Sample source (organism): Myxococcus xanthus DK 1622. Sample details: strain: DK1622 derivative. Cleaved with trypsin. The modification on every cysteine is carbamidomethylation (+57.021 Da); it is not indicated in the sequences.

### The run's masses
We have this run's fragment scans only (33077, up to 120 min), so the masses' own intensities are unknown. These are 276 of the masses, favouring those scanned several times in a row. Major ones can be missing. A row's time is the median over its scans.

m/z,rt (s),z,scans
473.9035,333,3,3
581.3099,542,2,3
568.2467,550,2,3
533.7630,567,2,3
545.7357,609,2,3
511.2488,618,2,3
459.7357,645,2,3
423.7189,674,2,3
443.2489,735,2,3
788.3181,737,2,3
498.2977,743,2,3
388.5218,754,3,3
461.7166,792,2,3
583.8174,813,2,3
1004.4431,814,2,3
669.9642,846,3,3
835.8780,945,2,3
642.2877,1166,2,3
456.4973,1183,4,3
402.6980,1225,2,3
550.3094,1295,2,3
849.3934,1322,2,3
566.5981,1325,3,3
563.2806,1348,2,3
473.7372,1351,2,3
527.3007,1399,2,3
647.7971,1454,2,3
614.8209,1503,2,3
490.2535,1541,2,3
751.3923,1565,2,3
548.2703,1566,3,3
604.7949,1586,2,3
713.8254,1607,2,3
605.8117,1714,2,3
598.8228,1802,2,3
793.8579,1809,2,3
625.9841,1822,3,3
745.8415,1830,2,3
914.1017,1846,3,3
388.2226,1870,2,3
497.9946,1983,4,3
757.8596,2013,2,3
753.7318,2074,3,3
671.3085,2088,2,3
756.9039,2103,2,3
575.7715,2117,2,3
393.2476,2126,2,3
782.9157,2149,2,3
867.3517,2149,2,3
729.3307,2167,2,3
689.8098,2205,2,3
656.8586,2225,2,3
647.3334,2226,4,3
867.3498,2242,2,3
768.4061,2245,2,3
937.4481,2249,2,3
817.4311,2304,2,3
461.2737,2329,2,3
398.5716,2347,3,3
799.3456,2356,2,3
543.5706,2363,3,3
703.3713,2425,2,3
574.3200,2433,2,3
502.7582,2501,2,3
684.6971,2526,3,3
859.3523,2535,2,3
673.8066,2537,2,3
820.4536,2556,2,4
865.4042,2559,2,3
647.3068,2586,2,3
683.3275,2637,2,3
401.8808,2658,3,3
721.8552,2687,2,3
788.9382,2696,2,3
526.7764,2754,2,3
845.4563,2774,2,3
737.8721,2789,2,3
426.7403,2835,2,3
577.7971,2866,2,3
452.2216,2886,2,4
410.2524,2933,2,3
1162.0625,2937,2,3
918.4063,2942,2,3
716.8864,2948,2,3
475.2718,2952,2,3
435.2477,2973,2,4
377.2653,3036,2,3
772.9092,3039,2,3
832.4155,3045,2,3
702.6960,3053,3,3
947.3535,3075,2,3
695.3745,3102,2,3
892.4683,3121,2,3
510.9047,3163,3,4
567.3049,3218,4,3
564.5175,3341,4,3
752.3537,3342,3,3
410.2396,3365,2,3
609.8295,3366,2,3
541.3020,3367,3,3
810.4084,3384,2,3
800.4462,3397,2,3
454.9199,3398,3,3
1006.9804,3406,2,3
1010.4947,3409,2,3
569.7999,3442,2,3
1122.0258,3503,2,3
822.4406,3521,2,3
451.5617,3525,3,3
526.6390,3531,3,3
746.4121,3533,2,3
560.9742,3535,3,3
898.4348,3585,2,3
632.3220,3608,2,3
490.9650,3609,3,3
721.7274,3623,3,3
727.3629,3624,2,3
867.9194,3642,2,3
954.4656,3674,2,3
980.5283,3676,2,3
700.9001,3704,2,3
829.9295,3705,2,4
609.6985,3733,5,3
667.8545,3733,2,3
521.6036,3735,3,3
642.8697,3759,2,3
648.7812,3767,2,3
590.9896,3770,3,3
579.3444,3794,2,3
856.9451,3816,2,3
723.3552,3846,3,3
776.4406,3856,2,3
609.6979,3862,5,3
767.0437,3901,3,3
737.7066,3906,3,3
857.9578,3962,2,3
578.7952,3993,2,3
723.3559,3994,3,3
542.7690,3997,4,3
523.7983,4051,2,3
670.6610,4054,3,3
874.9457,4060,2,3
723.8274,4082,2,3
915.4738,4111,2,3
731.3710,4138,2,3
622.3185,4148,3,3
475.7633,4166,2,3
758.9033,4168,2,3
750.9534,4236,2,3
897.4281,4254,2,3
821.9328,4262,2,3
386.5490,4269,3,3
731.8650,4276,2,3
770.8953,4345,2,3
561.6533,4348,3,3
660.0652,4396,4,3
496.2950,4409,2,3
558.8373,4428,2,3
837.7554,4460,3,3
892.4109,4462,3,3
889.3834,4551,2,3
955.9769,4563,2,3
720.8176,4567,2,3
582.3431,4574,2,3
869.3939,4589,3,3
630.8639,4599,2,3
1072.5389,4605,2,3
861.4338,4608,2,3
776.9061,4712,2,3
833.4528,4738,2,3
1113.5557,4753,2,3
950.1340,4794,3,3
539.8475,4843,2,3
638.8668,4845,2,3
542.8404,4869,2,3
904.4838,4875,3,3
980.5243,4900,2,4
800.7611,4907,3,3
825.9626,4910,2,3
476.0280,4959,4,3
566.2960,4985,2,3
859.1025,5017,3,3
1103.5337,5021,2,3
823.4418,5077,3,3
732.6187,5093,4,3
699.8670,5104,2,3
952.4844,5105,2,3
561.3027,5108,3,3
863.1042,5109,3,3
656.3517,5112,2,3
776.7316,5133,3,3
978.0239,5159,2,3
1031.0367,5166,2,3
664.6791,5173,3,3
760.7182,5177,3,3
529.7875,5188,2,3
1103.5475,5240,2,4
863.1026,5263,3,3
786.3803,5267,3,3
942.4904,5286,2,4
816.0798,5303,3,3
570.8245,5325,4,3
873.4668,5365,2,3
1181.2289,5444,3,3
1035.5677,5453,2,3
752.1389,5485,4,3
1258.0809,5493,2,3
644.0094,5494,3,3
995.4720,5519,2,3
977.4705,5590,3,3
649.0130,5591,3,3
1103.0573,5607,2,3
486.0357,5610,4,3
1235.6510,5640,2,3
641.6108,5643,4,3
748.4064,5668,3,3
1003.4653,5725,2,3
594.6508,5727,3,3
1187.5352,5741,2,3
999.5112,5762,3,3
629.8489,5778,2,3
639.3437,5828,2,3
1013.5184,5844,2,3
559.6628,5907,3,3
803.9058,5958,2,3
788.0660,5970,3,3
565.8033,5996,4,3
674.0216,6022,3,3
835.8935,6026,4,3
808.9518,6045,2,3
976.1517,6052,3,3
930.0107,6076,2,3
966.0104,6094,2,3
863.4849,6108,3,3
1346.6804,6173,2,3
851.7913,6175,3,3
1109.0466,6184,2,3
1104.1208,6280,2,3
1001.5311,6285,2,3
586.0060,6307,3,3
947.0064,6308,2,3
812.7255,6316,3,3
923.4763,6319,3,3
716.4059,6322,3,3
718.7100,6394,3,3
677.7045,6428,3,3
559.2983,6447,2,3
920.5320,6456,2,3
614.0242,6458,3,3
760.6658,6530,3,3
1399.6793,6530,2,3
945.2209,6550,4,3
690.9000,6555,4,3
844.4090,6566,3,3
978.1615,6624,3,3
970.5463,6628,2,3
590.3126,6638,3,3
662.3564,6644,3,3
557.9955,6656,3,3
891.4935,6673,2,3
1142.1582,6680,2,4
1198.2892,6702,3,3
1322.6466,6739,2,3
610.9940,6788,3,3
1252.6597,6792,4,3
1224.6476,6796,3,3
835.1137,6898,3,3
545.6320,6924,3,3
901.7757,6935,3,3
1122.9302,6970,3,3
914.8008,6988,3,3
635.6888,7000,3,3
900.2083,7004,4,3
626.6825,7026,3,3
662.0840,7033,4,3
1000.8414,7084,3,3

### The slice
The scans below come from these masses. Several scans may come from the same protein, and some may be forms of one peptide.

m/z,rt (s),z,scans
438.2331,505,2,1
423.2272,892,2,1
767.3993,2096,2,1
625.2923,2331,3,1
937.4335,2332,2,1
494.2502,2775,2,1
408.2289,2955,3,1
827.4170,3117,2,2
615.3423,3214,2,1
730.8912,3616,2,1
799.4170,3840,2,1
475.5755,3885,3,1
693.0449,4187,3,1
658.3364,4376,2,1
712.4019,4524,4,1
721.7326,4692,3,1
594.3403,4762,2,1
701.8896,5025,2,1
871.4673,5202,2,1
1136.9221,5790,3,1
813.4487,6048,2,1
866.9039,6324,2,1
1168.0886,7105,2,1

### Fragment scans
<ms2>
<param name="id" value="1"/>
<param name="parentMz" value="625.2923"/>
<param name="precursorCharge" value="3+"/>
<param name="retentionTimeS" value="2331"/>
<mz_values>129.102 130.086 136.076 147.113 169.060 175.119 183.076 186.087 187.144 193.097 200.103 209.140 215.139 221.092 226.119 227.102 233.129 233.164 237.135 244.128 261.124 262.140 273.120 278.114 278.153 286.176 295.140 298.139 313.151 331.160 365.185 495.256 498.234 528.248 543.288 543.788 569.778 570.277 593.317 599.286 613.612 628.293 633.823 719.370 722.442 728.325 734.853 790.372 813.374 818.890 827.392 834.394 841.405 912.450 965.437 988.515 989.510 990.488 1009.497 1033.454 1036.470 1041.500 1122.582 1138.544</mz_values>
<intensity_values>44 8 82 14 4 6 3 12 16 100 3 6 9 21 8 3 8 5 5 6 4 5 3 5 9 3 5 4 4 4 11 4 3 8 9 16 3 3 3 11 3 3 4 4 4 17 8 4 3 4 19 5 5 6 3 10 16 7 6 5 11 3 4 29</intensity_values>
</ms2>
Rank 1: GYGQSDKPEAIEAYSMK [confident]
Matched peaks:
| m/z | ion |
|---|---|
| 147.11 | y1+ |
| 278.15 | y2+ |
| 365.19 | y3+ |
| 528.25 | y4+ |
| 599.29 | y5+ |
| 728.33 | y6+ |
| 841.41 | y7+ |
| 912.45 | y8+ |
| 1041.50 | y9+ |
| 1138.54 | y10+ |
| 569.78 | y10++ |
| 633.82 | y11++ |
| 734.85 | y13++ |
| 827.39 | y15++ |
| 221.09 | b2+ |
| 278.11 | b3+ |
| 1033.45 | b10+ |
| 129.10 | y1-H2O+ |
| 130.09 | y1-NH3+ |
| 261.12 | y2-NH3+ |
| 790.37 | y14-NH3++ |
| 193.10 | a2+ |
| 186.09 | internal-GQ |
| 227.10 | internal-PE |
| 244.13 | internal-DK |
| 273.12 | internal-GQS |
| 298.14 | internal-PEA |
| 313.15 | internal-SDK-H2O |
| 331.16 | internal-SDK |
| 136.08 | imm(Y) |
| 570.28 | y10++ 13C |
Probably co-isolated: TIAMDSTEGLGR, 2+, precursor 625.80. Ions: y1+ 175.12, b2+ 215.14, b3+ 286.18, y7+ 719.37, y8+ 834.39, y9+ 965.44, y10+ 1036.47

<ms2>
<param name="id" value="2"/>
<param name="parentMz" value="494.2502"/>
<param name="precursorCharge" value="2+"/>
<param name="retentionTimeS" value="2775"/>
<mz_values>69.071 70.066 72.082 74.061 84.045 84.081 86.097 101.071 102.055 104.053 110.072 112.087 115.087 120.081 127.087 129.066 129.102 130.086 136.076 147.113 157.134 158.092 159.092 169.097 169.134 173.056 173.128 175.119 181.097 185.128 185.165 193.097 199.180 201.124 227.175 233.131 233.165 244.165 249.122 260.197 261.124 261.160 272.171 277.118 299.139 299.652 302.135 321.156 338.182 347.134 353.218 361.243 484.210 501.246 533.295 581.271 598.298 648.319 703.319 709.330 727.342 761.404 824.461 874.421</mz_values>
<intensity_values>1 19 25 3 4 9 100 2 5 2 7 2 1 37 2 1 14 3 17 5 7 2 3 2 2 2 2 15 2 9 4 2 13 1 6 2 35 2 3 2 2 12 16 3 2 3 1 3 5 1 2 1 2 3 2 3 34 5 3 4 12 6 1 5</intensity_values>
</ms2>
Rank 1: LFEPYYR [confident]
Matched peaks:
| m/z | ion |
|---|---|
| 175.12 | y1+ |
| 338.18 | y2+ |
| 501.25 | y3+ |
| 598.30 | y4+ |
| 299.65 | y4++ |
| 727.34 | y5+ |
| 261.16 | b2+ |
| 158.09 | y1-NH3+ |
| 321.16 | y2-NH3+ |
| 581.27 | y4-NH3+ |
| 709.33 | y5-H2O+ |
| 233.17 | a2+ |
| 249.12 | internal-FE-CO |
| 261.12 | internal-PY |
| 277.12 | internal-FE |
| 70.07 | imm(P) |
| 84.05 | imm(E-H2O) |
| 86.10 | imm(L/I) |
| 102.06 | imm(E) |
| 112.09 | imm(R-NH3) |
| 120.08 | imm(F) |
| 136.08 | imm(Y) |

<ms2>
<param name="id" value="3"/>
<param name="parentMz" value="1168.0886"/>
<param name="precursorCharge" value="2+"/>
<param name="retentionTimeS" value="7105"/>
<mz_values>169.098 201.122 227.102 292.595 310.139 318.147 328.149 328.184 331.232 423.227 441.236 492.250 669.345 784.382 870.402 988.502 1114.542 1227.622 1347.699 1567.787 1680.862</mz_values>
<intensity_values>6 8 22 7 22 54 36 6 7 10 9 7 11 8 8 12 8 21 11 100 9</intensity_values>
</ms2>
Rank 1: LDVPETLPGWLTEADVAYFAK [fairly confident]
Matched peaks:
| m/z | ion |
|---|---|
| 1114.54 | y10+ |
| 1227.62 | y11+ |
| 1567.79 | y14+ |
| 784.38 | y14++ |
| 1680.86 | y15+ |
| 328.18 | b3+ |
| 201.12 | a2+ |
| 227.10 | internal-PE |
| 310.14 | internal-PET-H2O |
| 328.15 | internal-PET |
| 441.24 | internal-PETL |

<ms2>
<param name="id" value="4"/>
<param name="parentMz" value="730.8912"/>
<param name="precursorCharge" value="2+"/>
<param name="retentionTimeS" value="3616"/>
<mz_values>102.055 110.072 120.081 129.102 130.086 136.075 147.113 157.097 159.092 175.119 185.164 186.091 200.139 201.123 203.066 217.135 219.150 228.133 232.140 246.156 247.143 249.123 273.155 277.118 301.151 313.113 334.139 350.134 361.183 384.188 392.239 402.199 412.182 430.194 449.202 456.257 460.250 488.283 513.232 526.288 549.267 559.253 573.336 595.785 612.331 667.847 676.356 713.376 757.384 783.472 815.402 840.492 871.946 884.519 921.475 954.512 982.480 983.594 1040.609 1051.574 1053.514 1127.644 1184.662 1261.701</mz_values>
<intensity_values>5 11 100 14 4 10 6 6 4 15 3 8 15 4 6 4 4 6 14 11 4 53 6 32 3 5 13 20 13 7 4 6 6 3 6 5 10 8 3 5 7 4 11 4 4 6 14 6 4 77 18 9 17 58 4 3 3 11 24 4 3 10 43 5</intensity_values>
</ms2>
Rank 1: FEGSGVTPILVEGR [confident]
Matched peaks:
| m/z | ion |
|---|---|
| 175.12 | y1+ |
| 232.14 | y2+ |
| 361.18 | y3+ |
| 460.25 | y4+ |
| 573.34 | y5+ |
| 783.47 | y7+ |
| 392.24 | y7++ |
| 884.52 | y8+ |
| 983.59 | y9+ |
| 1040.61 | y10+ |
| 1127.64 | y11+ |
| 1184.66 | y12+ |
| 277.12 | b2+ |
| 334.14 | b3+ |
| 559.25 | b6-H2O+ |
| 249.12 | a2+ |
| 129.10 | internal-GV-CO |
| 157.10 | internal-GV |
| 201.12 | internal-VT |
| 301.15 | internal-GSGV |
| 102.06 | imm(E) |
| 120.08 | imm(F) |

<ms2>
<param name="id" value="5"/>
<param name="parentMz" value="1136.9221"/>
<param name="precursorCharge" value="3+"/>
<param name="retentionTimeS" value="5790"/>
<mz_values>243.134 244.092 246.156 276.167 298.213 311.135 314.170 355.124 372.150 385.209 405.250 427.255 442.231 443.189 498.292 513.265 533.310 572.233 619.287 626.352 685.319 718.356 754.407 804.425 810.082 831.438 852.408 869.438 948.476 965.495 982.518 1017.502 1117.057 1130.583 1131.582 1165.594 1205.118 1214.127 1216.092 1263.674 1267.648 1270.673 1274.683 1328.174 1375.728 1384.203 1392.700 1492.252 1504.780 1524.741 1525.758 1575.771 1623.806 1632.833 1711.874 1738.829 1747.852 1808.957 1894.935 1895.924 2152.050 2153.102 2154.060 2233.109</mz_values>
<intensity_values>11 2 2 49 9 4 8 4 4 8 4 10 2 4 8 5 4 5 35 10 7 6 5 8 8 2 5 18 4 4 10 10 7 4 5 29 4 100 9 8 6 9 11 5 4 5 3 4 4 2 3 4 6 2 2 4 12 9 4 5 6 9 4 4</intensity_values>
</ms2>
Rank 1: AILEAQQDLPPPIQGVDVQEHLGELVPMDTR [confident]
Matched peaks:
| m/z | ion |
|---|---|
| 276.17 | y2+ |
| 619.29 | y5+ |
| 718.36 | y6+ |
| 831.44 | y7+ |
| 1017.50 | y9+ |
| 1130.58 | y10+ |
| 1267.65 | y11+ |
| 1524.74 | y13+ |
| 1623.81 | y14+ |
| 1738.83 | y15+ |
| 1894.94 | y17+ |
| 2233.11 | y20+ |
| 1117.06 | y20++ |
| 1165.59 | y21++ |
| 1214.13 | y22++ |
| 1270.67 | y23++ |
| 1328.17 | y24++ |
| 298.21 | b3+ |
| 427.26 | b4+ |
| 498.29 | b5+ |
| 626.35 | b6+ |
| 754.41 | b7+ |
| 869.44 | b8+ |
| 982.52 | b9+ |
| 1205.12 | y22-H2O++ |
| 852.41 | b8-NH3+ |
| 965.50 | b9-NH3+ |
| 1131.58 | b21-NH3++ |
| 243.13 | internal-LE |
| 244.09 | internal-QD |
| 314.17 | internal-LEA |
| 372.15 | internal-QQD |
| 405.25 | internal-LPPP |
| 442.23 | internal-LEAQ |
| 443.19 | internal-AQQD |
| 533.31 | internal-PPPIQ |
| 1525.76 | y13+ 13C |
| 1895.92 | y17+ 13C |

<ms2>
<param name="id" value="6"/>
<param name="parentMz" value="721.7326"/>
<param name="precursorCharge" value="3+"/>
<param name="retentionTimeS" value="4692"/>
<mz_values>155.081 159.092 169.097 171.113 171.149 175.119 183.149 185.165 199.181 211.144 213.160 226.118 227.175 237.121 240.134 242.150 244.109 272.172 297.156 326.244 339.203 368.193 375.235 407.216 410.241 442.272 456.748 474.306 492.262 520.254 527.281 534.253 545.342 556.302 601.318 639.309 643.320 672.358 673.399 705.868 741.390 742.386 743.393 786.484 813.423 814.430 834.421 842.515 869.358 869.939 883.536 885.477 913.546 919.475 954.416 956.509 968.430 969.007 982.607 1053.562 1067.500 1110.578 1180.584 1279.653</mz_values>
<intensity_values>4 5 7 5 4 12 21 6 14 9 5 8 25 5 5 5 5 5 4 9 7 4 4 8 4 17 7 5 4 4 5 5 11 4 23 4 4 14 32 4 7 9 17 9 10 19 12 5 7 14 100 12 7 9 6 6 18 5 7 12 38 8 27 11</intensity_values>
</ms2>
Rank 1: ILVVAGEASGDTHAAELVAALR [fairly confident]
Matched peaks:
| m/z | ion |
|---|---|
| 175.12 | y1+ |
| 842.52 | y8+ |
| 913.55 | y9+ |
| 705.87 | y14++ |
| 741.39 | y15++ |
| 834.42 | y17++ |
| 869.94 | y18++ |
| 919.48 | y19++ |
| 969.01 | y20++ |
| 227.18 | b2+ |
| 326.24 | b3+ |
| 199.18 | a2+ |
Probably co-isolated: WGVSAAAVAVAAGPAAAAAPVEEK, 3+, precursor 722.05. Ions: b2+ 244.11, y5+ 601.32, b7+ 643.32, y6+ 672.36, b8+ 742.39, y7+ 743.39, b9+ 813.42, y8+ 814.43, y10+ 956.51, y11+ 1053.56, y12+ 1110.58

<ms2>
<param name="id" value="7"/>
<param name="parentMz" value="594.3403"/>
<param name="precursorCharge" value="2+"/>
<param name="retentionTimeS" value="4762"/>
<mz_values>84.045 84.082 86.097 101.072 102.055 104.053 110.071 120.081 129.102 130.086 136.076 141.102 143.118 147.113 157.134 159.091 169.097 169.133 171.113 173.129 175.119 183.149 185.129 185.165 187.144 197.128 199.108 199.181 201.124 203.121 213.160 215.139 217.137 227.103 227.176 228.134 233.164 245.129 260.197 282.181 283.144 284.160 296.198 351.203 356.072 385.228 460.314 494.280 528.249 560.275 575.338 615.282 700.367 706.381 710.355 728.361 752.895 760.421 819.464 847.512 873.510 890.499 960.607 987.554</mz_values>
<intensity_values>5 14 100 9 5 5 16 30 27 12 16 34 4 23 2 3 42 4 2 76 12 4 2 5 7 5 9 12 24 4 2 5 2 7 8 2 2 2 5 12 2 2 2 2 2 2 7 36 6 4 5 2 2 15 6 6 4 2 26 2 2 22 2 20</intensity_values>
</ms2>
Rank 1: TVPALMDSLIK [confident]
Matched peaks:
| m/z | ion |
|---|---|
| 147.11 | y1+ |
| 260.20 | y2+ |
| 460.31 | y4+ |
| 575.34 | y5+ |
| 706.38 | y6+ |
| 819.46 | y7+ |
| 890.50 | y8+ |
| 987.55 | y9+ |
| 494.28 | y9++ |
| 201.12 | b2+ |
| 728.36 | b7+ |
| 129.10 | y1-H2O+ |
| 130.09 | y1-NH3+ |
| 351.20 | b4-H2O+ |
| 710.36 | b7-H2O+ |
| 173.13 | a2+ |
| 700.37 | a7+ |
| 141.10 | internal-PA-CO |
| 157.13 | internal-AL-CO |
| 169.10 | internal-PA |
| 169.13 | internal-VP-CO |
| 185.13 | internal-AL |
| 197.13 | internal-VP |
| 199.18 | internal-LI-CO |
| 227.18 | internal-LI |
| 282.18 | internal-PAL |
| 528.25 | internal-PALMD |
| 615.28 | internal-PALMDS |
| 84.08 | imm(K-NH3) |
| 86.10 | imm(L/I) |
| 104.05 | imm(M) |

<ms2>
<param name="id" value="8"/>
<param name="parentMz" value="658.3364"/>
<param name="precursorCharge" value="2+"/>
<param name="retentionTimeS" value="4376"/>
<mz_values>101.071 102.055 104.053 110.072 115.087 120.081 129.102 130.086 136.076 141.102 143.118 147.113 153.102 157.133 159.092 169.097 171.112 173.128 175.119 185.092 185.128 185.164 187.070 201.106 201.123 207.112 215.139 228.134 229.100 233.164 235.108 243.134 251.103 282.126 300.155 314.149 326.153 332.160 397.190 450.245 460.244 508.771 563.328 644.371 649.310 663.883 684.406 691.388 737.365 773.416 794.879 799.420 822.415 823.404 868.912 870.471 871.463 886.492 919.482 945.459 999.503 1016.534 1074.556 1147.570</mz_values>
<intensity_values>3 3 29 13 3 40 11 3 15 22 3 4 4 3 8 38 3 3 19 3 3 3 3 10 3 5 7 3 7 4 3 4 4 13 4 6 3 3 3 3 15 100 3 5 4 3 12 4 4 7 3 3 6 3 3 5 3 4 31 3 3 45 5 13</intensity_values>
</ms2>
Rank 1: APMPPMQLFQR [confident]
Matched peaks:
| m/z | ion |
|---|---|
| 175.12 | y1+ |
| 450.25 | y3+ |
| 563.33 | y4+ |
| 691.39 | y5+ |
| 919.48 | y7+ |
| 460.24 | y7++ |
| 1016.53 | y8+ |
| 508.77 | y8++ |
| 1147.57 | y9+ |
| 169.10 | b2+ |
| 397.19 | b4+ |
| 999.50 | y8-NH3+ |
| 282.13 | b3-H2O+ |
| 141.10 | a2+ |
| 201.11 | internal-PM-CO |
| 229.10 | internal-PM |
| 326.15 | internal-PMP |
| 101.07 | imm(Q) |
| 104.05 | imm(M) |
| 120.08 | imm(F) |

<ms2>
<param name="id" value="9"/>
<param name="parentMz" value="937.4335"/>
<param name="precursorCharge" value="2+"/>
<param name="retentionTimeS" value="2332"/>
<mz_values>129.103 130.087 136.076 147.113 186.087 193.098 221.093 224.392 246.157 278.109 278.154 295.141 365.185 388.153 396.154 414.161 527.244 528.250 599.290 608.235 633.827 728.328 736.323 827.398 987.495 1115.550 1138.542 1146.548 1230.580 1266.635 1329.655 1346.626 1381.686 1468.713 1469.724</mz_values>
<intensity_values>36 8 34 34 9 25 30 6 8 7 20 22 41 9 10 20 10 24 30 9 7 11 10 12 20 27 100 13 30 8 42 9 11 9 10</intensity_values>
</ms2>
The same neutral mass as scan 1, in a different charge state and at about the same time. The peaks in common include that scan's y2+, y3+, y4+, y5+, y6+, y10+, y11++ and y15++.
Rank 1: GYGQSDKPEAIEAYSMK [confident]
Matched peaks:
| m/z | ion |
|---|---|
| 147.11 | y1+ |
| 278.15 | y2+ |
| 365.19 | y3+ |
| 528.25 | y4+ |
| 599.29 | y5+ |
| 728.33 | y6+ |
| 1138.54 | y10+ |
| 1266.64 | y11+ |
| 633.83 | y11++ |
| 1381.69 | y12+ |
| 1468.71 | y13+ |
| 827.40 | y15++ |
| 221.09 | b2+ |
| 278.11 | b3+ |
| 608.24 | b6+ |
| 736.32 | b7+ |
| 1146.55 | b11+ |
| 1346.63 | b13+ |
| 129.10 | y1-H2O+ |
| 130.09 | y1-NH3+ |
| 193.10 | a2+ |
| 186.09 | internal-GQ |
| 136.08 | imm(Y) |
| 1469.72 | y13+ 13C |

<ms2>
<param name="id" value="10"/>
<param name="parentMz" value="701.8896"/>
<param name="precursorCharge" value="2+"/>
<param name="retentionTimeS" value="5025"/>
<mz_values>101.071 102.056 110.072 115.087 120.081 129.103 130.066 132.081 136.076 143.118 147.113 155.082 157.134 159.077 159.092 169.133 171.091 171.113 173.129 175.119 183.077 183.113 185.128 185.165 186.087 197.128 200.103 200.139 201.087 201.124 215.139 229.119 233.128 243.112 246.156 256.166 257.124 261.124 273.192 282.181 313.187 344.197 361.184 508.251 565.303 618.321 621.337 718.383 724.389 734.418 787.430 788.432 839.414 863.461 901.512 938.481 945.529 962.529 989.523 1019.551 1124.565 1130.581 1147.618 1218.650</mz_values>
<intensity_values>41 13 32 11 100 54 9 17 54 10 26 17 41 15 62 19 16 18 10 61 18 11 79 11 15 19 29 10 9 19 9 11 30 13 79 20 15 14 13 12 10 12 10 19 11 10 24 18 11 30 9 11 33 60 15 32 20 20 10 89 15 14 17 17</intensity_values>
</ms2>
Rank 1: LAAQGVELLFDAR [confident]
Matched peaks:
| m/z | ion |
|---|---|
| 175.12 | y1+ |
| 246.16 | y2+ |
| 361.18 | y3+ |
| 508.25 | y4+ |
| 621.34 | y5+ |
| 734.42 | y6+ |
| 863.46 | y7+ |
| 962.53 | y8+ |
| 1019.55 | y9+ |
| 1147.62 | y10+ |
| 1218.65 | y11+ |
| 185.13 | b2+ |
| 256.17 | b3+ |
| 1130.58 | y10-NH3+ |
| 565.30 | y10-H2O++ |
| 157.13 | a2+ |
| 186.09 | internal-QG |
| 200.10 | internal-AQ |
| 201.12 | internal-VE-CO |
| 229.12 | internal-VE |
| 257.12 | internal-AQG |
| 101.07 | imm(Q) |
| 102.06 | imm(E) |
| 120.08 | imm(F) |

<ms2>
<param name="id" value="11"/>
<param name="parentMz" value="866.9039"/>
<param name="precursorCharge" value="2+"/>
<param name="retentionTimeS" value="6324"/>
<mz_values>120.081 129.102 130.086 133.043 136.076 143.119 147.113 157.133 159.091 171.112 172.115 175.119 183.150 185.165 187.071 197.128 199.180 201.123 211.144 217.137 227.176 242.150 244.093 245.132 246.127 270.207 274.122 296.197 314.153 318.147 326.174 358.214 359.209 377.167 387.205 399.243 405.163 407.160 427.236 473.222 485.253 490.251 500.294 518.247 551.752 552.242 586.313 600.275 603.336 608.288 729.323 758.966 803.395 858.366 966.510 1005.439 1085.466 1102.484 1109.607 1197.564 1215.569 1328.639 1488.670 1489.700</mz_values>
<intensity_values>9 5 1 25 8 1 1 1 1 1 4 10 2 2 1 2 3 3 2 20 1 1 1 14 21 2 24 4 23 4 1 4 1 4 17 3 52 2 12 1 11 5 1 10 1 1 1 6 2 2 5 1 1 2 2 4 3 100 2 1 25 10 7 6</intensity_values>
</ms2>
Rank 1: MLCILPFEEDFYR [confident]
Matched peaks:
| m/z | ion |
|---|---|
| 175.12 | y1+ |
| 485.25 | y3+ |
| 600.28 | y4+ |
| 729.32 | y5+ |
| 858.37 | y6+ |
| 1005.44 | y7+ |
| 1102.48 | y8+ |
| 551.75 | y8++ |
| 1215.57 | y9+ |
| 608.29 | y9++ |
| 1328.64 | y10+ |
| 1488.67 | y11+ |
| 245.13 | b2+ |
| 405.16 | b3+ |
| 518.25 | b4+ |
| 1085.47 | y8-NH3+ |
| 1197.56 | y9-H2O+ |
| 217.14 | a2+ |
| 377.17 | a3+ |
| 490.25 | a4+ |
| 183.15 | internal-LP-CO |
| 199.18 | internal-IL-CO |
| 211.14 | internal-LP |
| 227.18 | internal-IL |
| 246.13 | internal-LC-CO |
| 274.12 | internal-LC |
| 358.21 | internal-LPF |
| 387.21 | internal-LCI |
| 500.29 | internal-LCIL |
| 120.08 | imm(F) |
| 133.04 | imm(C(cam)) |
| 136.08 | imm(Y) |

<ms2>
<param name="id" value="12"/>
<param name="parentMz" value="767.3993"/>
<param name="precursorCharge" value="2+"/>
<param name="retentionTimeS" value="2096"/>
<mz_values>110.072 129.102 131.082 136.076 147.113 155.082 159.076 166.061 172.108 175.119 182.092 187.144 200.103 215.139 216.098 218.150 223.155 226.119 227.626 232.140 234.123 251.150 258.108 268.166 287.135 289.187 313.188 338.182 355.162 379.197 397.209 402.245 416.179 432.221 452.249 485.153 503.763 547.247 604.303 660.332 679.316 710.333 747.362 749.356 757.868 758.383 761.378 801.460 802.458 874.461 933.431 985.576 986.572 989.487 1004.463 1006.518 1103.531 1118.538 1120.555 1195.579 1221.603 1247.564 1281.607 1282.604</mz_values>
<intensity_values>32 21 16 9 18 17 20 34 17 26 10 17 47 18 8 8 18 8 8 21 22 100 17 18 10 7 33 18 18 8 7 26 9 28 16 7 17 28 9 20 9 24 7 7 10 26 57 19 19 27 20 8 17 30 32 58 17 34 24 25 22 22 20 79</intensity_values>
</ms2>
Rank 1: QAITNPQETVYAAK [confident]
Matched peaks:
| m/z | ion |
|---|---|
| 147.11 | y1+ |
| 218.15 | y2+ |
| 289.19 | y3+ |
| 452.25 | y4+ |
| 1006.52 | y9+ |
| 503.76 | y9++ |
| 1120.56 | y10+ |
| 1221.60 | y11+ |
| 200.10 | b2+ |
| 313.19 | b3+ |
| 129.10 | y1-H2O+ |
| 989.49 | y9-NH3+ |
| 1103.53 | y10-NH3+ |
| 182.09 | b2-H2O+ |
| 397.21 | b4-NH3+ |
| 172.11 | a2+ |
| 355.16 | internal-PQE |
| 136.08 | imm(Y) |
Probably co-isolated: SAQEEDITIDAEGR, 2+, precursor 767.36. Ions: b2+ 159.08, y1+ 175.12, y2+ 232.14, b3+ 287.14, b4+ 416.18, y4+ 432.22, y5+ 547.25, y6+ 660.33, y7+ 761.38, y8+ 874.46, y10+ 1118.54

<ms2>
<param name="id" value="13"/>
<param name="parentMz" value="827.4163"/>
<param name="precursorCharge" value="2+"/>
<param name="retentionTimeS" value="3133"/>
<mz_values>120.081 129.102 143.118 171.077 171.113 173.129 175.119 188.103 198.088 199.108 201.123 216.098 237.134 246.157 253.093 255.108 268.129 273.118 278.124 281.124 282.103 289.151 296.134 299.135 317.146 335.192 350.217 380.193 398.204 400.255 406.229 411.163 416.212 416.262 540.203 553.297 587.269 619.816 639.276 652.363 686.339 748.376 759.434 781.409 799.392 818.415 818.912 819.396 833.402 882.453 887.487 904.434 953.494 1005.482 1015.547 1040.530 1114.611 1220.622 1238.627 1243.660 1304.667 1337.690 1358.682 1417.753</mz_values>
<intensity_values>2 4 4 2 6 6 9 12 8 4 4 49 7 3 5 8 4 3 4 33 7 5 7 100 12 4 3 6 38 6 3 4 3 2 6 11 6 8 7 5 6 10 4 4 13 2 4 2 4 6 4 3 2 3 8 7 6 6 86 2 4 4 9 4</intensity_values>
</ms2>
Rank 1: NTTVPTSATEVFATSK [confident]
Matched peaks:
| m/z | ion |
|---|---|
| 335.19 | y3+ |
| 406.23 | y4+ |
| 553.30 | y5+ |
| 652.36 | y6+ |
| 781.41 | y7+ |
| 882.45 | y8+ |
| 953.49 | y9+ |
| 1040.53 | y10+ |
| 1238.63 | y12+ |
| 619.82 | y12++ |
| 1337.69 | y13+ |
| 216.10 | b2+ |
| 317.15 | b3+ |
| 416.21 | b4+ |
| 129.10 | y1-H2O+ |
| 1220.62 | y12-H2O+ |
| 198.09 | b2-H2O+ |
| 299.14 | b3-H2O+ |
| 398.20 | b4-H2O+ |
| 188.10 | a2+ |
| 289.15 | a3+ |
| 818.42 | precursor-H2O++ |
| 818.91 | precursor-NH3++ |
| 171.11 | internal-PT-CO |
| 173.13 | internal-TV-CO |
| 199.11 | internal-PT |
| 201.12 | internal-TV |
| 587.27 | internal-PTSATE |
| 120.08 | imm(F) |

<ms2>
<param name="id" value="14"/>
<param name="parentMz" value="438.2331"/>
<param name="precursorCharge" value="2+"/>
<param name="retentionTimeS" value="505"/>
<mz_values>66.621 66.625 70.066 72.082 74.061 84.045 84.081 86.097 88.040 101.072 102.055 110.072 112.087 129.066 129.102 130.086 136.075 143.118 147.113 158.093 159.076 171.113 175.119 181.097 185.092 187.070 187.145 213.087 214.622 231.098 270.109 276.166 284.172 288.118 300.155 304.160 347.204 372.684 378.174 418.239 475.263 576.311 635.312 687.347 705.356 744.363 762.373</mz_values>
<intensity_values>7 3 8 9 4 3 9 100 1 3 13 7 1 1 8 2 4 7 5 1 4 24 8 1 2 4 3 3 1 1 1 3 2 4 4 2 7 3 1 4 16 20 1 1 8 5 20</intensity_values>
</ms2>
Rank 1: LGETGAATR [confident]
Matched peaks:
| m/z | ion |
|---|---|
| 175.12 | y1+ |
| 276.17 | y2+ |
| 347.20 | y3+ |
| 418.24 | y4+ |
| 475.26 | y5+ |
| 576.31 | y6+ |
| 705.36 | y7+ |
| 762.37 | y8+ |
| 171.11 | b2+ |
| 300.16 | b3+ |
| 158.09 | y1-NH3+ |
| 687.35 | y7-H2O+ |
| 744.36 | y8-H2O+ |
| 372.68 | y8-H2O++ |
| 143.12 | a2+ |
| 101.07 | internal-GA-CO |
| 129.07 | internal-GA |
| 159.08 | internal-TG |
| 187.07 | internal-GE |
| 213.09 | internal-ET-H2O |
| 231.10 | internal-ET |
| 270.11 | internal-GET-H2O |
| 288.12 | internal-GET |
| 74.06 | imm(T) |
| 84.05 | imm(E-H2O) |
| 86.10 | imm(L/I) |
| 102.06 | imm(E) |
| 112.09 | imm(R-NH3) |

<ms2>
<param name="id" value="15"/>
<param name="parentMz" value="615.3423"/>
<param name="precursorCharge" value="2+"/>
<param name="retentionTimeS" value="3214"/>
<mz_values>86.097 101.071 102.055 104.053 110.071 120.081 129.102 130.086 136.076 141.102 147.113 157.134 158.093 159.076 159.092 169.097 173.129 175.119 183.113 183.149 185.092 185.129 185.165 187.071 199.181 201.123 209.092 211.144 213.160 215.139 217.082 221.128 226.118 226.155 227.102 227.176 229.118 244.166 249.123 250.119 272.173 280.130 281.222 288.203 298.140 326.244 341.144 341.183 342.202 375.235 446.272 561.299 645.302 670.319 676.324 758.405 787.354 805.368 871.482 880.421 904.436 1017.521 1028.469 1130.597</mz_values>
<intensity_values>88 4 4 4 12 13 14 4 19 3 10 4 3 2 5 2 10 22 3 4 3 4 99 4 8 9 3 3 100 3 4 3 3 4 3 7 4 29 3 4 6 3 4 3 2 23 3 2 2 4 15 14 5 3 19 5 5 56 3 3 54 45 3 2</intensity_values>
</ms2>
Rank 1: VLLVEDDASLR [confident]
Matched peaks:
| m/z | ion |
|---|---|
| 175.12 | y1+ |
| 288.20 | y2+ |
| 375.24 | y3+ |
| 446.27 | y4+ |
| 561.30 | y5+ |
| 676.32 | y6+ |
| 805.37 | y7+ |
| 904.44 | y8+ |
| 1017.52 | y9+ |
| 1130.60 | y10+ |
| 213.16 | b2+ |
| 326.24 | b3+ |
| 158.09 | y1-NH3+ |
| 787.35 | y7-H2O+ |
| 185.17 | a2+ |
| 159.08 | internal-AS |
| 173.13 | internal-SL-CO |
| 183.11 | internal-SL-H2O |
| 187.07 | internal-DA |
| 199.18 | internal-LL-CO |
| 201.12 | internal-SL |
| 227.18 | internal-LL |
| 229.12 | internal-VE |
| 342.20 | internal-LVE |
| 86.10 | imm(L/I) |
| 102.06 | imm(E) |

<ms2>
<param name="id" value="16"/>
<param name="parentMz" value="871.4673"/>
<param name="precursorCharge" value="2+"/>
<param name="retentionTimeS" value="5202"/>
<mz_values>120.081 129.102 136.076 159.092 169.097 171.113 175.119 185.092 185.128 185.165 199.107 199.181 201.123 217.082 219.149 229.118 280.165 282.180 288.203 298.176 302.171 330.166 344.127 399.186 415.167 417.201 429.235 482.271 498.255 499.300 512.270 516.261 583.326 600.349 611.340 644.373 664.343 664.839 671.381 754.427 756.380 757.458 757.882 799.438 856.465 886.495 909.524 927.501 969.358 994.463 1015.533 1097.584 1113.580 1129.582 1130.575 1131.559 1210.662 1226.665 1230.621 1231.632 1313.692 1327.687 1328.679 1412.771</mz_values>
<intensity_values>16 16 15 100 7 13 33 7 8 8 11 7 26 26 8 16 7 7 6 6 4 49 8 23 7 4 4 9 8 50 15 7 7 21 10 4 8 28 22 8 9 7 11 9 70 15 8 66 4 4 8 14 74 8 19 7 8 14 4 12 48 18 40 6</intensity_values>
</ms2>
Rank 1: TDLVSLWAGQATPNLR [confident]
Matched peaks:
| m/z | ion |
|---|---|
| 175.12 | y1+ |
| 288.20 | y2+ |
| 499.30 | y4+ |
| 600.35 | y5+ |
| 671.38 | y6+ |
| 799.44 | y7+ |
| 856.47 | y8+ |
| 927.50 | y9+ |
| 1113.58 | y10+ |
| 1226.67 | y11+ |
| 1313.69 | y12+ |
| 1412.77 | y13+ |
| 217.08 | b2+ |
| 330.17 | b3+ |
| 429.24 | b4+ |
| 516.26 | b5+ |
| 482.27 | y4-NH3+ |
| 583.33 | y5-NH3+ |
| 754.43 | y14-H2O++ |
| 498.26 | b5-H2O+ |
| 611.34 | b6-H2O+ |
| 302.17 | a3+ |
| 171.11 | internal-TP-CO |
| 199.11 | internal-TP |
| 201.12 | internal-SL |
| 159.09 | imm(W) |
Probably co-isolated: DIWPTNEEIQEVIR, 2+, precursor 871.44. Ions: b2+ 229.12, y5+ 644.37, y6+ 757.46, y7+ 886.50, y9+ 1129.58, y11+ 1327.69

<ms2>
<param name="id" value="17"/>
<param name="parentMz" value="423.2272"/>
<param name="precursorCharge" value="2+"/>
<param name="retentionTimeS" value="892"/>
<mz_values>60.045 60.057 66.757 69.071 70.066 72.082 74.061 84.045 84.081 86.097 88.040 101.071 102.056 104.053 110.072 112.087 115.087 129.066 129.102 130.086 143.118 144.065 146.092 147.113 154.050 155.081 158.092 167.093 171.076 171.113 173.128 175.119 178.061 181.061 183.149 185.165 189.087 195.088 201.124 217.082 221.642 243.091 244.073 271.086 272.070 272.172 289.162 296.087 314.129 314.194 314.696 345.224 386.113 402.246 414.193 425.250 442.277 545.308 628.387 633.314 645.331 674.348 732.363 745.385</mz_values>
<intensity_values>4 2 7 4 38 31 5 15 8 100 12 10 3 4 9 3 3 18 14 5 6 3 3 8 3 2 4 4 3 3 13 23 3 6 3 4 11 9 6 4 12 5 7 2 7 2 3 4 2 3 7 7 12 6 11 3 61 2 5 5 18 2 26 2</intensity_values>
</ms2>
Rank 1: ISGGELGGR [confident]
Matched peaks:
| m/z | ion |
|---|---|
| 175.12 | y1+ |
| 289.16 | y3+ |
| 402.25 | y4+ |
| 645.33 | y7+ |
| 732.36 | y8+ |
| 201.12 | b2+ |
| 158.09 | y1-NH3+ |
| 173.13 | a2+ |
| 60.05 | imm(S) |
| 84.05 | imm(E-H2O) |
| 86.10 | imm(L/I) |
| 102.06 | imm(E) |
| 112.09 | imm(R-NH3) |

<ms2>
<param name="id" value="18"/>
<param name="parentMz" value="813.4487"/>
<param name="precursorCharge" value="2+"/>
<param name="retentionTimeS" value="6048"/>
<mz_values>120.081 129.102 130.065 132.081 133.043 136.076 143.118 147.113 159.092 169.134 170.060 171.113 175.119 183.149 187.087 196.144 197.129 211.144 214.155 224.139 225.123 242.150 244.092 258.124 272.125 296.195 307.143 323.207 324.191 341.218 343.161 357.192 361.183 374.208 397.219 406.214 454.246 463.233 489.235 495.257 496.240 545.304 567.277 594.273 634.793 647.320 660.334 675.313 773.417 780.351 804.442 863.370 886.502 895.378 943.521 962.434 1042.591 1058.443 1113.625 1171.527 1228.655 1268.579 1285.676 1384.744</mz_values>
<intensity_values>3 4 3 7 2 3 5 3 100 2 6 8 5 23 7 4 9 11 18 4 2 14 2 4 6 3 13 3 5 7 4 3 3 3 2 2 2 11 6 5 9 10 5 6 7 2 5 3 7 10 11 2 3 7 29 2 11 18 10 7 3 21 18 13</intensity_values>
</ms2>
Rank 1: QLVGDAVGLLDALGER [confident]
Matched peaks:
| m/z | ion |
|---|---|
| 175.12 | y1+ |
| 361.18 | y3+ |
| 545.30 | y5+ |
| 660.33 | y6+ |
| 773.42 | y7+ |
| 886.50 | y8+ |
| 943.52 | y9+ |
| 1042.59 | y10+ |
| 1113.63 | y11+ |
| 1228.66 | y12+ |
| 1285.68 | y13+ |
| 1384.74 | y14+ |
| 242.15 | b2+ |
| 341.22 | b3+ |
| 224.14 | b2-H2O+ |
| 225.12 | b2-NH3+ |
| 323.21 | b3-H2O+ |
| 324.19 | b3-NH3+ |
| 495.26 | b5-H2O+ |
| 496.24 | b5-NH3+ |
| 567.28 | b6-NH3+ |
| 214.16 | a2+ |
| 804.44 | precursor-H2O++ |
| 244.09 | internal-GDA |
| 272.13 | internal-VGD |
| 343.16 | internal-VGDA |
Probably co-isolated: VAWPIYDWMGVCK, 2+, precursor 812.89. Ions: y1+ 147.11, b2+ 171.11, y2+ 307.14, b3+ 357.19, y3+ 406.21, b4+ 454.25, y4+ 463.23, y5+ 594.27, y6+ 780.35, y7+ 895.38, y8+ 1058.44, y9+ 1171.53, y10+ 1268.58

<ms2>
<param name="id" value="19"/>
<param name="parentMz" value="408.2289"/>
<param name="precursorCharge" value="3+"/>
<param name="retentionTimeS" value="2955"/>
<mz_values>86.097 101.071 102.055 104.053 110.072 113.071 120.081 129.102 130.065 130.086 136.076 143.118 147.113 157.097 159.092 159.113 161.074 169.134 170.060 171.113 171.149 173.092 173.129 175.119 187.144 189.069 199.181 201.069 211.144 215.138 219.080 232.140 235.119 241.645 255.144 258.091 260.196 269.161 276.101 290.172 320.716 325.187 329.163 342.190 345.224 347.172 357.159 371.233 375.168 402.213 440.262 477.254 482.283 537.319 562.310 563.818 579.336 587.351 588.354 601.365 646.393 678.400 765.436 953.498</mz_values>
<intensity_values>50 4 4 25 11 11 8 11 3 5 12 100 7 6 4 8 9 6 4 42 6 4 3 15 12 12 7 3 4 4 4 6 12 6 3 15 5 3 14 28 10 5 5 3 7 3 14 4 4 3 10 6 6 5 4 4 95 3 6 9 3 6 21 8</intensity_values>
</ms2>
Rank 1: AVVGMSVPHLGR [confident]
Matched peaks:
| m/z | ion |
|---|---|
| 175.12 | y1+ |
| 232.14 | y2+ |
| 345.22 | y3+ |
| 482.28 | y4+ |
| 241.65 | y4++ |
| 579.34 | y5+ |
| 290.17 | y5++ |
| 678.40 | y6+ |
| 765.44 | y7+ |
| 953.50 | y9+ |
| 477.25 | y9++ |
| 171.11 | b2+ |
| 562.31 | y5-NH3+ |
| 143.12 | a2+ |
| 129.10 | internal-VG-CO |
| 157.10 | internal-VG |
| 161.07 | internal-GM-CO |
| 189.07 | internal-GM |
| 201.07 | internal-MS-H2O |
| 219.08 | internal-MS |
| 235.12 | internal-PH |
| 258.09 | internal-GMS-H2O |
| 276.10 | internal-GMS |
| 375.17 | internal-VGMS |
| 86.10 | imm(L/I) |
| 104.05 | imm(M) |
| 110.07 | imm(H) |

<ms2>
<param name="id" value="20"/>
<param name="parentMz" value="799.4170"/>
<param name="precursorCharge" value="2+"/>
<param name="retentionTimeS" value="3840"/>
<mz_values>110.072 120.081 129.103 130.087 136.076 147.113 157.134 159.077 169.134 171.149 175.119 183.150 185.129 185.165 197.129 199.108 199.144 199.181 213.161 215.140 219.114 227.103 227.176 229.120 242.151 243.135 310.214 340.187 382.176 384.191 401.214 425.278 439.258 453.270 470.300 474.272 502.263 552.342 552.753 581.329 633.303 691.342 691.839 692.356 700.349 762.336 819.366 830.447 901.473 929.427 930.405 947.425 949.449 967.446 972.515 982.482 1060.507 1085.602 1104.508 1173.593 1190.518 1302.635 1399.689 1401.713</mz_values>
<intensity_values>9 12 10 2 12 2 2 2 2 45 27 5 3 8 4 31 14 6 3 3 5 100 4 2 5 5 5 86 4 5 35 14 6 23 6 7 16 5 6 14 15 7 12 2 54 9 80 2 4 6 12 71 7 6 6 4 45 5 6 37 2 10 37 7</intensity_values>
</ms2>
Rank 1: VVPELLQGEMTPER [confident]
Matched peaks:
| m/z | ion |
|---|---|
| 175.12 | y1+ |
| 401.21 | y3+ |
| 502.26 | y4+ |
| 633.30 | y5+ |
| 819.37 | y7+ |
| 947.43 | y8+ |
| 1060.51 | y9+ |
| 1173.59 | y10+ |
| 1302.64 | y11+ |
| 1399.69 | y12+ |
| 700.35 | y12++ |
| 199.14 | b2+ |
| 384.19 | y3-NH3+ |
| 930.41 | y8-NH3+ |
| 691.34 | y12-H2O++ |
| 691.84 | y12-NH3++ |
| 171.15 | a2+ |
| 169.13 | internal-VP-CO |
| 197.13 | internal-VP |
| 199.11 | internal-TP |
| 199.18 | internal-LL-CO |
| 215.14 | internal-EL-CO |
| 227.10 | internal-PE |
| 227.18 | internal-LL |
| 242.15 | internal-LQ |
| 243.14 | internal-EL |
| 340.19 | internal-PEL |
| 439.26 | internal-VPEL |
| 453.27 | internal-PELL |
| 581.33 | internal-PELLQ |

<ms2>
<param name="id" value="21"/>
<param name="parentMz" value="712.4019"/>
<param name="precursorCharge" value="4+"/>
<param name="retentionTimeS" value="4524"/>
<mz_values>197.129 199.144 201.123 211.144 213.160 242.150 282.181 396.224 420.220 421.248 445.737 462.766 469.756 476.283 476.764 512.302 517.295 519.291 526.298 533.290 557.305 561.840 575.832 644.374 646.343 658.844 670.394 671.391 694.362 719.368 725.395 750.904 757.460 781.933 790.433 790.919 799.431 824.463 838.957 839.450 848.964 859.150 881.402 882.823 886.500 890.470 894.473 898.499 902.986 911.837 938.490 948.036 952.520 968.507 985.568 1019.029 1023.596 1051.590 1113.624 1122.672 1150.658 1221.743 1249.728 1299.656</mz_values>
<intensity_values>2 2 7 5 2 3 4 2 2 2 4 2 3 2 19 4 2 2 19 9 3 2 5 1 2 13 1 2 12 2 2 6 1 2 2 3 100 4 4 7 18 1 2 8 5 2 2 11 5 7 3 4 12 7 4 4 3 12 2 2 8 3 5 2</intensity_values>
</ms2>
Rank 1: LSAERPGLQVVVPLAPTIDREEITSR [confident]
Matched peaks:
| m/z | ion |
|---|---|
| 476.28 | y4+ |
| 890.47 | y7+ |
| 445.74 | y7++ |
| 658.84 | y11++ |
| 694.36 | y12++ |
| 750.90 | y13++ |
| 799.43 | y14++ |
| 533.29 | y14+++ |
| 848.96 | y15++ |
| 898.50 | y16++ |
| 948.04 | y17++ |
| 859.15 | y23+++ |
| 882.82 | y24+++ |
| 911.84 | y25+++ |
| 201.12 | b2+ |
| 557.31 | b5+ |
| 824.46 | b8+ |
| 952.52 | b9+ |
| 476.76 | b9++ |
| 1051.59 | b10+ |
| 526.30 | b10++ |
| 1150.66 | b11+ |
| 575.83 | b11++ |
| 1249.73 | b12+ |
| 1299.66 | y11-NH3+ |
| 790.43 | y14-H2O++ |
| 790.92 | y14-NH3++ |
| 517.30 | b10-H2O++ |
| 1023.60 | a10+ |
| 197.13 | internal-VP |
| 199.14 | internal-VV |
| 211.14 | internal-PL |
| 242.15 | internal-LQ |
| 282.18 | internal-PLA |
| 396.22 | internal-PGLQ |

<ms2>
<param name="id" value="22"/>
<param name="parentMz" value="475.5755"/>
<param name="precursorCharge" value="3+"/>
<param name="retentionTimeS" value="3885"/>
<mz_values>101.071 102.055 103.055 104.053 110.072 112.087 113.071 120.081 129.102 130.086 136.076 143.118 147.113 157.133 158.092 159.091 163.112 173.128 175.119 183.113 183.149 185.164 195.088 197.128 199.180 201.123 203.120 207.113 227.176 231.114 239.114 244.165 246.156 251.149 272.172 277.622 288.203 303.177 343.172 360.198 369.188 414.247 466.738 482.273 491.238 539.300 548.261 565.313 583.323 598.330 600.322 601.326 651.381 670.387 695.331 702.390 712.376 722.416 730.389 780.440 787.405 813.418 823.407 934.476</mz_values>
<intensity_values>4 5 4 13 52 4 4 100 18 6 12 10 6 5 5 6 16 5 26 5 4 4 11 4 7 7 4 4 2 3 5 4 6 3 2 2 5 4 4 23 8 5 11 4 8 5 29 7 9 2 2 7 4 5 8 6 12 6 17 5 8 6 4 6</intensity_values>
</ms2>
Rank 1: RPDLTFFGMGGAR [confident]
Matched peaks:
| m/z | ion |
|---|---|
| 175.12 | y1+ |
| 246.16 | y2+ |
| 303.18 | y3+ |
| 360.20 | y4+ |
| 491.24 | y5+ |
| 548.26 | y6+ |
| 695.33 | y7+ |
| 369.19 | b3+ |
| 482.27 | b4+ |
| 583.32 | b5+ |
| 730.39 | b6+ |
| 934.48 | b8+ |
| 158.09 | y1-NH3+ |
| 343.17 | y4-NH3+ |
| 565.31 | b5-H2O+ |
| 712.38 | b6-H2O+ |
| 702.39 | a6+ |
| 104.05 | imm(M) |
| 112.09 | imm(R-NH3) |
| 120.08 | imm(F) |

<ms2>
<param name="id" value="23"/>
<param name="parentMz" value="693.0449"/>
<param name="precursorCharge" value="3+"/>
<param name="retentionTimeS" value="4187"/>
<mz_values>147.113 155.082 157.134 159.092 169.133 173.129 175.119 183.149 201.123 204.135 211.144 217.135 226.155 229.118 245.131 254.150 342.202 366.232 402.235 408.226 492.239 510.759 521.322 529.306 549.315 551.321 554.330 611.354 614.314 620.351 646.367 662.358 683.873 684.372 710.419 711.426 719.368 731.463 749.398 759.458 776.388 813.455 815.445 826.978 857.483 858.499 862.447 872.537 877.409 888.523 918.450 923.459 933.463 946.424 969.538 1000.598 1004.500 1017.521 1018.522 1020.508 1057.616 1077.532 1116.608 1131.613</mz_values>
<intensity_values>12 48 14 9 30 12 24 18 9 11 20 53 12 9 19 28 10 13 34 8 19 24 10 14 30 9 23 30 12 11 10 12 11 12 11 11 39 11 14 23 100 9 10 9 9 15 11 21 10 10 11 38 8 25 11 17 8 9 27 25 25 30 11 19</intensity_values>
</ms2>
Rank 1: LGIQHPIIQGPFGGGLSTER [confident]
Matched peaks:
| m/z | ion |
|---|---|
| 175.12 | y1+ |
| 492.24 | y4+ |
| 719.37 | y7+ |
| 776.39 | y8+ |
| 923.46 | y9+ |
| 1020.51 | y10+ |
| 510.76 | y10++ |
| 1077.53 | y11+ |
| 549.32 | b5+ |
| 646.37 | b6+ |
| 759.46 | b7+ |
| 872.54 | b8+ |
| 1000.60 | b9+ |
| 1057.62 | b10+ |
| 529.31 | b10++ |
| 521.32 | a5+ |
Probably co-isolated: IMAGVDTEFFGVAKPDPSAK, 3+, precursor 694.02. Ions: y1+ 147.11, b2+ 245.13, y4+ 402.24, y6+ 614.31, y10+ 969.54, y11+ 1116.61

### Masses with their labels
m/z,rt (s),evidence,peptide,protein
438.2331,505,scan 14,LGETGAATR,lpxB
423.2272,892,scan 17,ISGGELGGR,Response regulator (Q1D601)
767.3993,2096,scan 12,QAITNPQETVYAAK,Chaperone protein DnaK (Q1D7Z8)
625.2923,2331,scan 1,GYGQSDKPEAIEAYSMK,Epoxide hydrolase (Q1DBS7)
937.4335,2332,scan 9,GYGQSDKPEAIEAYSMK,Epoxide hydrolase (Q1DBS7)
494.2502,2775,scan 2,LFEPYYR,Propionate 3-nitronate monooxygenase (Q1DA35)
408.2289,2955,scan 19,AVVGMSVPHLGR,Epoxide hydrolase (Q1DBS7)
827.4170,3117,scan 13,NTTVPTSATEVFATSK,Chaperone protein DnaK (Q1D7Z8)
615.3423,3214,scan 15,VLLVEDDASLR,Response regulator (Q1D601)
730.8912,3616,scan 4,FEGSGVTPILVEGR,lpxB
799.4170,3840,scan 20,VVPELLQGEMTPER,lpxB
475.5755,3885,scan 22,RPDLTFFGMGGAR,lpxB
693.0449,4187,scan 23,LGIQHPIIQGPFGGGLSTER,Propionate 3-nitronate monooxygenase (Q1DA35)
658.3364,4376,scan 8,APMPPMQLFQR,Epoxide hydrolase (Q1DBS7)
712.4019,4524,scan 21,LSAERPGLQVVVPLAPTIDREEITSR,lpxB
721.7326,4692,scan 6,ILVVAGEASGDTHAAELVAALR,lpxB
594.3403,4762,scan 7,TVPALMDSLIK,Propionate 3-nitronate monooxygenase (Q1DA35)
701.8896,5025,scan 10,LAAQGVELLFDAR,lpxB
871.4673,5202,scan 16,TDLVSLWAGQATPNLR,Propionate 3-nitronate monooxygenase (Q1DA35)
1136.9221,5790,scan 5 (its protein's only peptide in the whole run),AILEAQQDLPPPIQGVDVQEHLGELVPMDTR,Photosynthetic protein synthase I (Q1CZF3) (rests on one peptide)
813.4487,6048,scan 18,QLVGDAVGLLDALGER,Epoxide hydrolase (Q1DBS7)
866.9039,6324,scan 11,MLCILPFEEDFYR,lpxB
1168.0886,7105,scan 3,LDVPETLPGWLTEADVAYFAK,Epoxide hydrolase (Q1DBS7)

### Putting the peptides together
- Scans 1, 3, 8, 9, 18 and 19: 5 peptides of Epoxide hydrolase (MXAN_1644, Q1DBS7). These scans cover residues 61-93, 120-142 and 202-222 of its 318 residues.
- Scans 2, 7, 16 and 23: 4 peptides of Propionate 3-nitronate monooxygenase (MXAN_2267, Q1DA35). These scans cover residues 13-32, 98-104, 324-339 and 342-352 of its 357 residues.
- Scans 4, 6, 10, 11, 14, 20, 21 and 22: 8 peptides of Lipid-A-disaccharide synthase (lpxB, Q1D393). These scans cover residues 7-28, 31-56, 141-153, 217-256, 319-332 and 361-369 of its 383 residues.
- Scans 12 and 13: 2 peptides of Chaperone protein DnaK (MXAN_3016, Q1D7Z8). These scans cover residues 60-73 and 415-430 of its 613 residues.
- Scans 15 and 17: 2 peptides of Response regulator (MXAN_3738, Q1D601). These scans cover residues 3-13 and 53-61 of its 224 residues.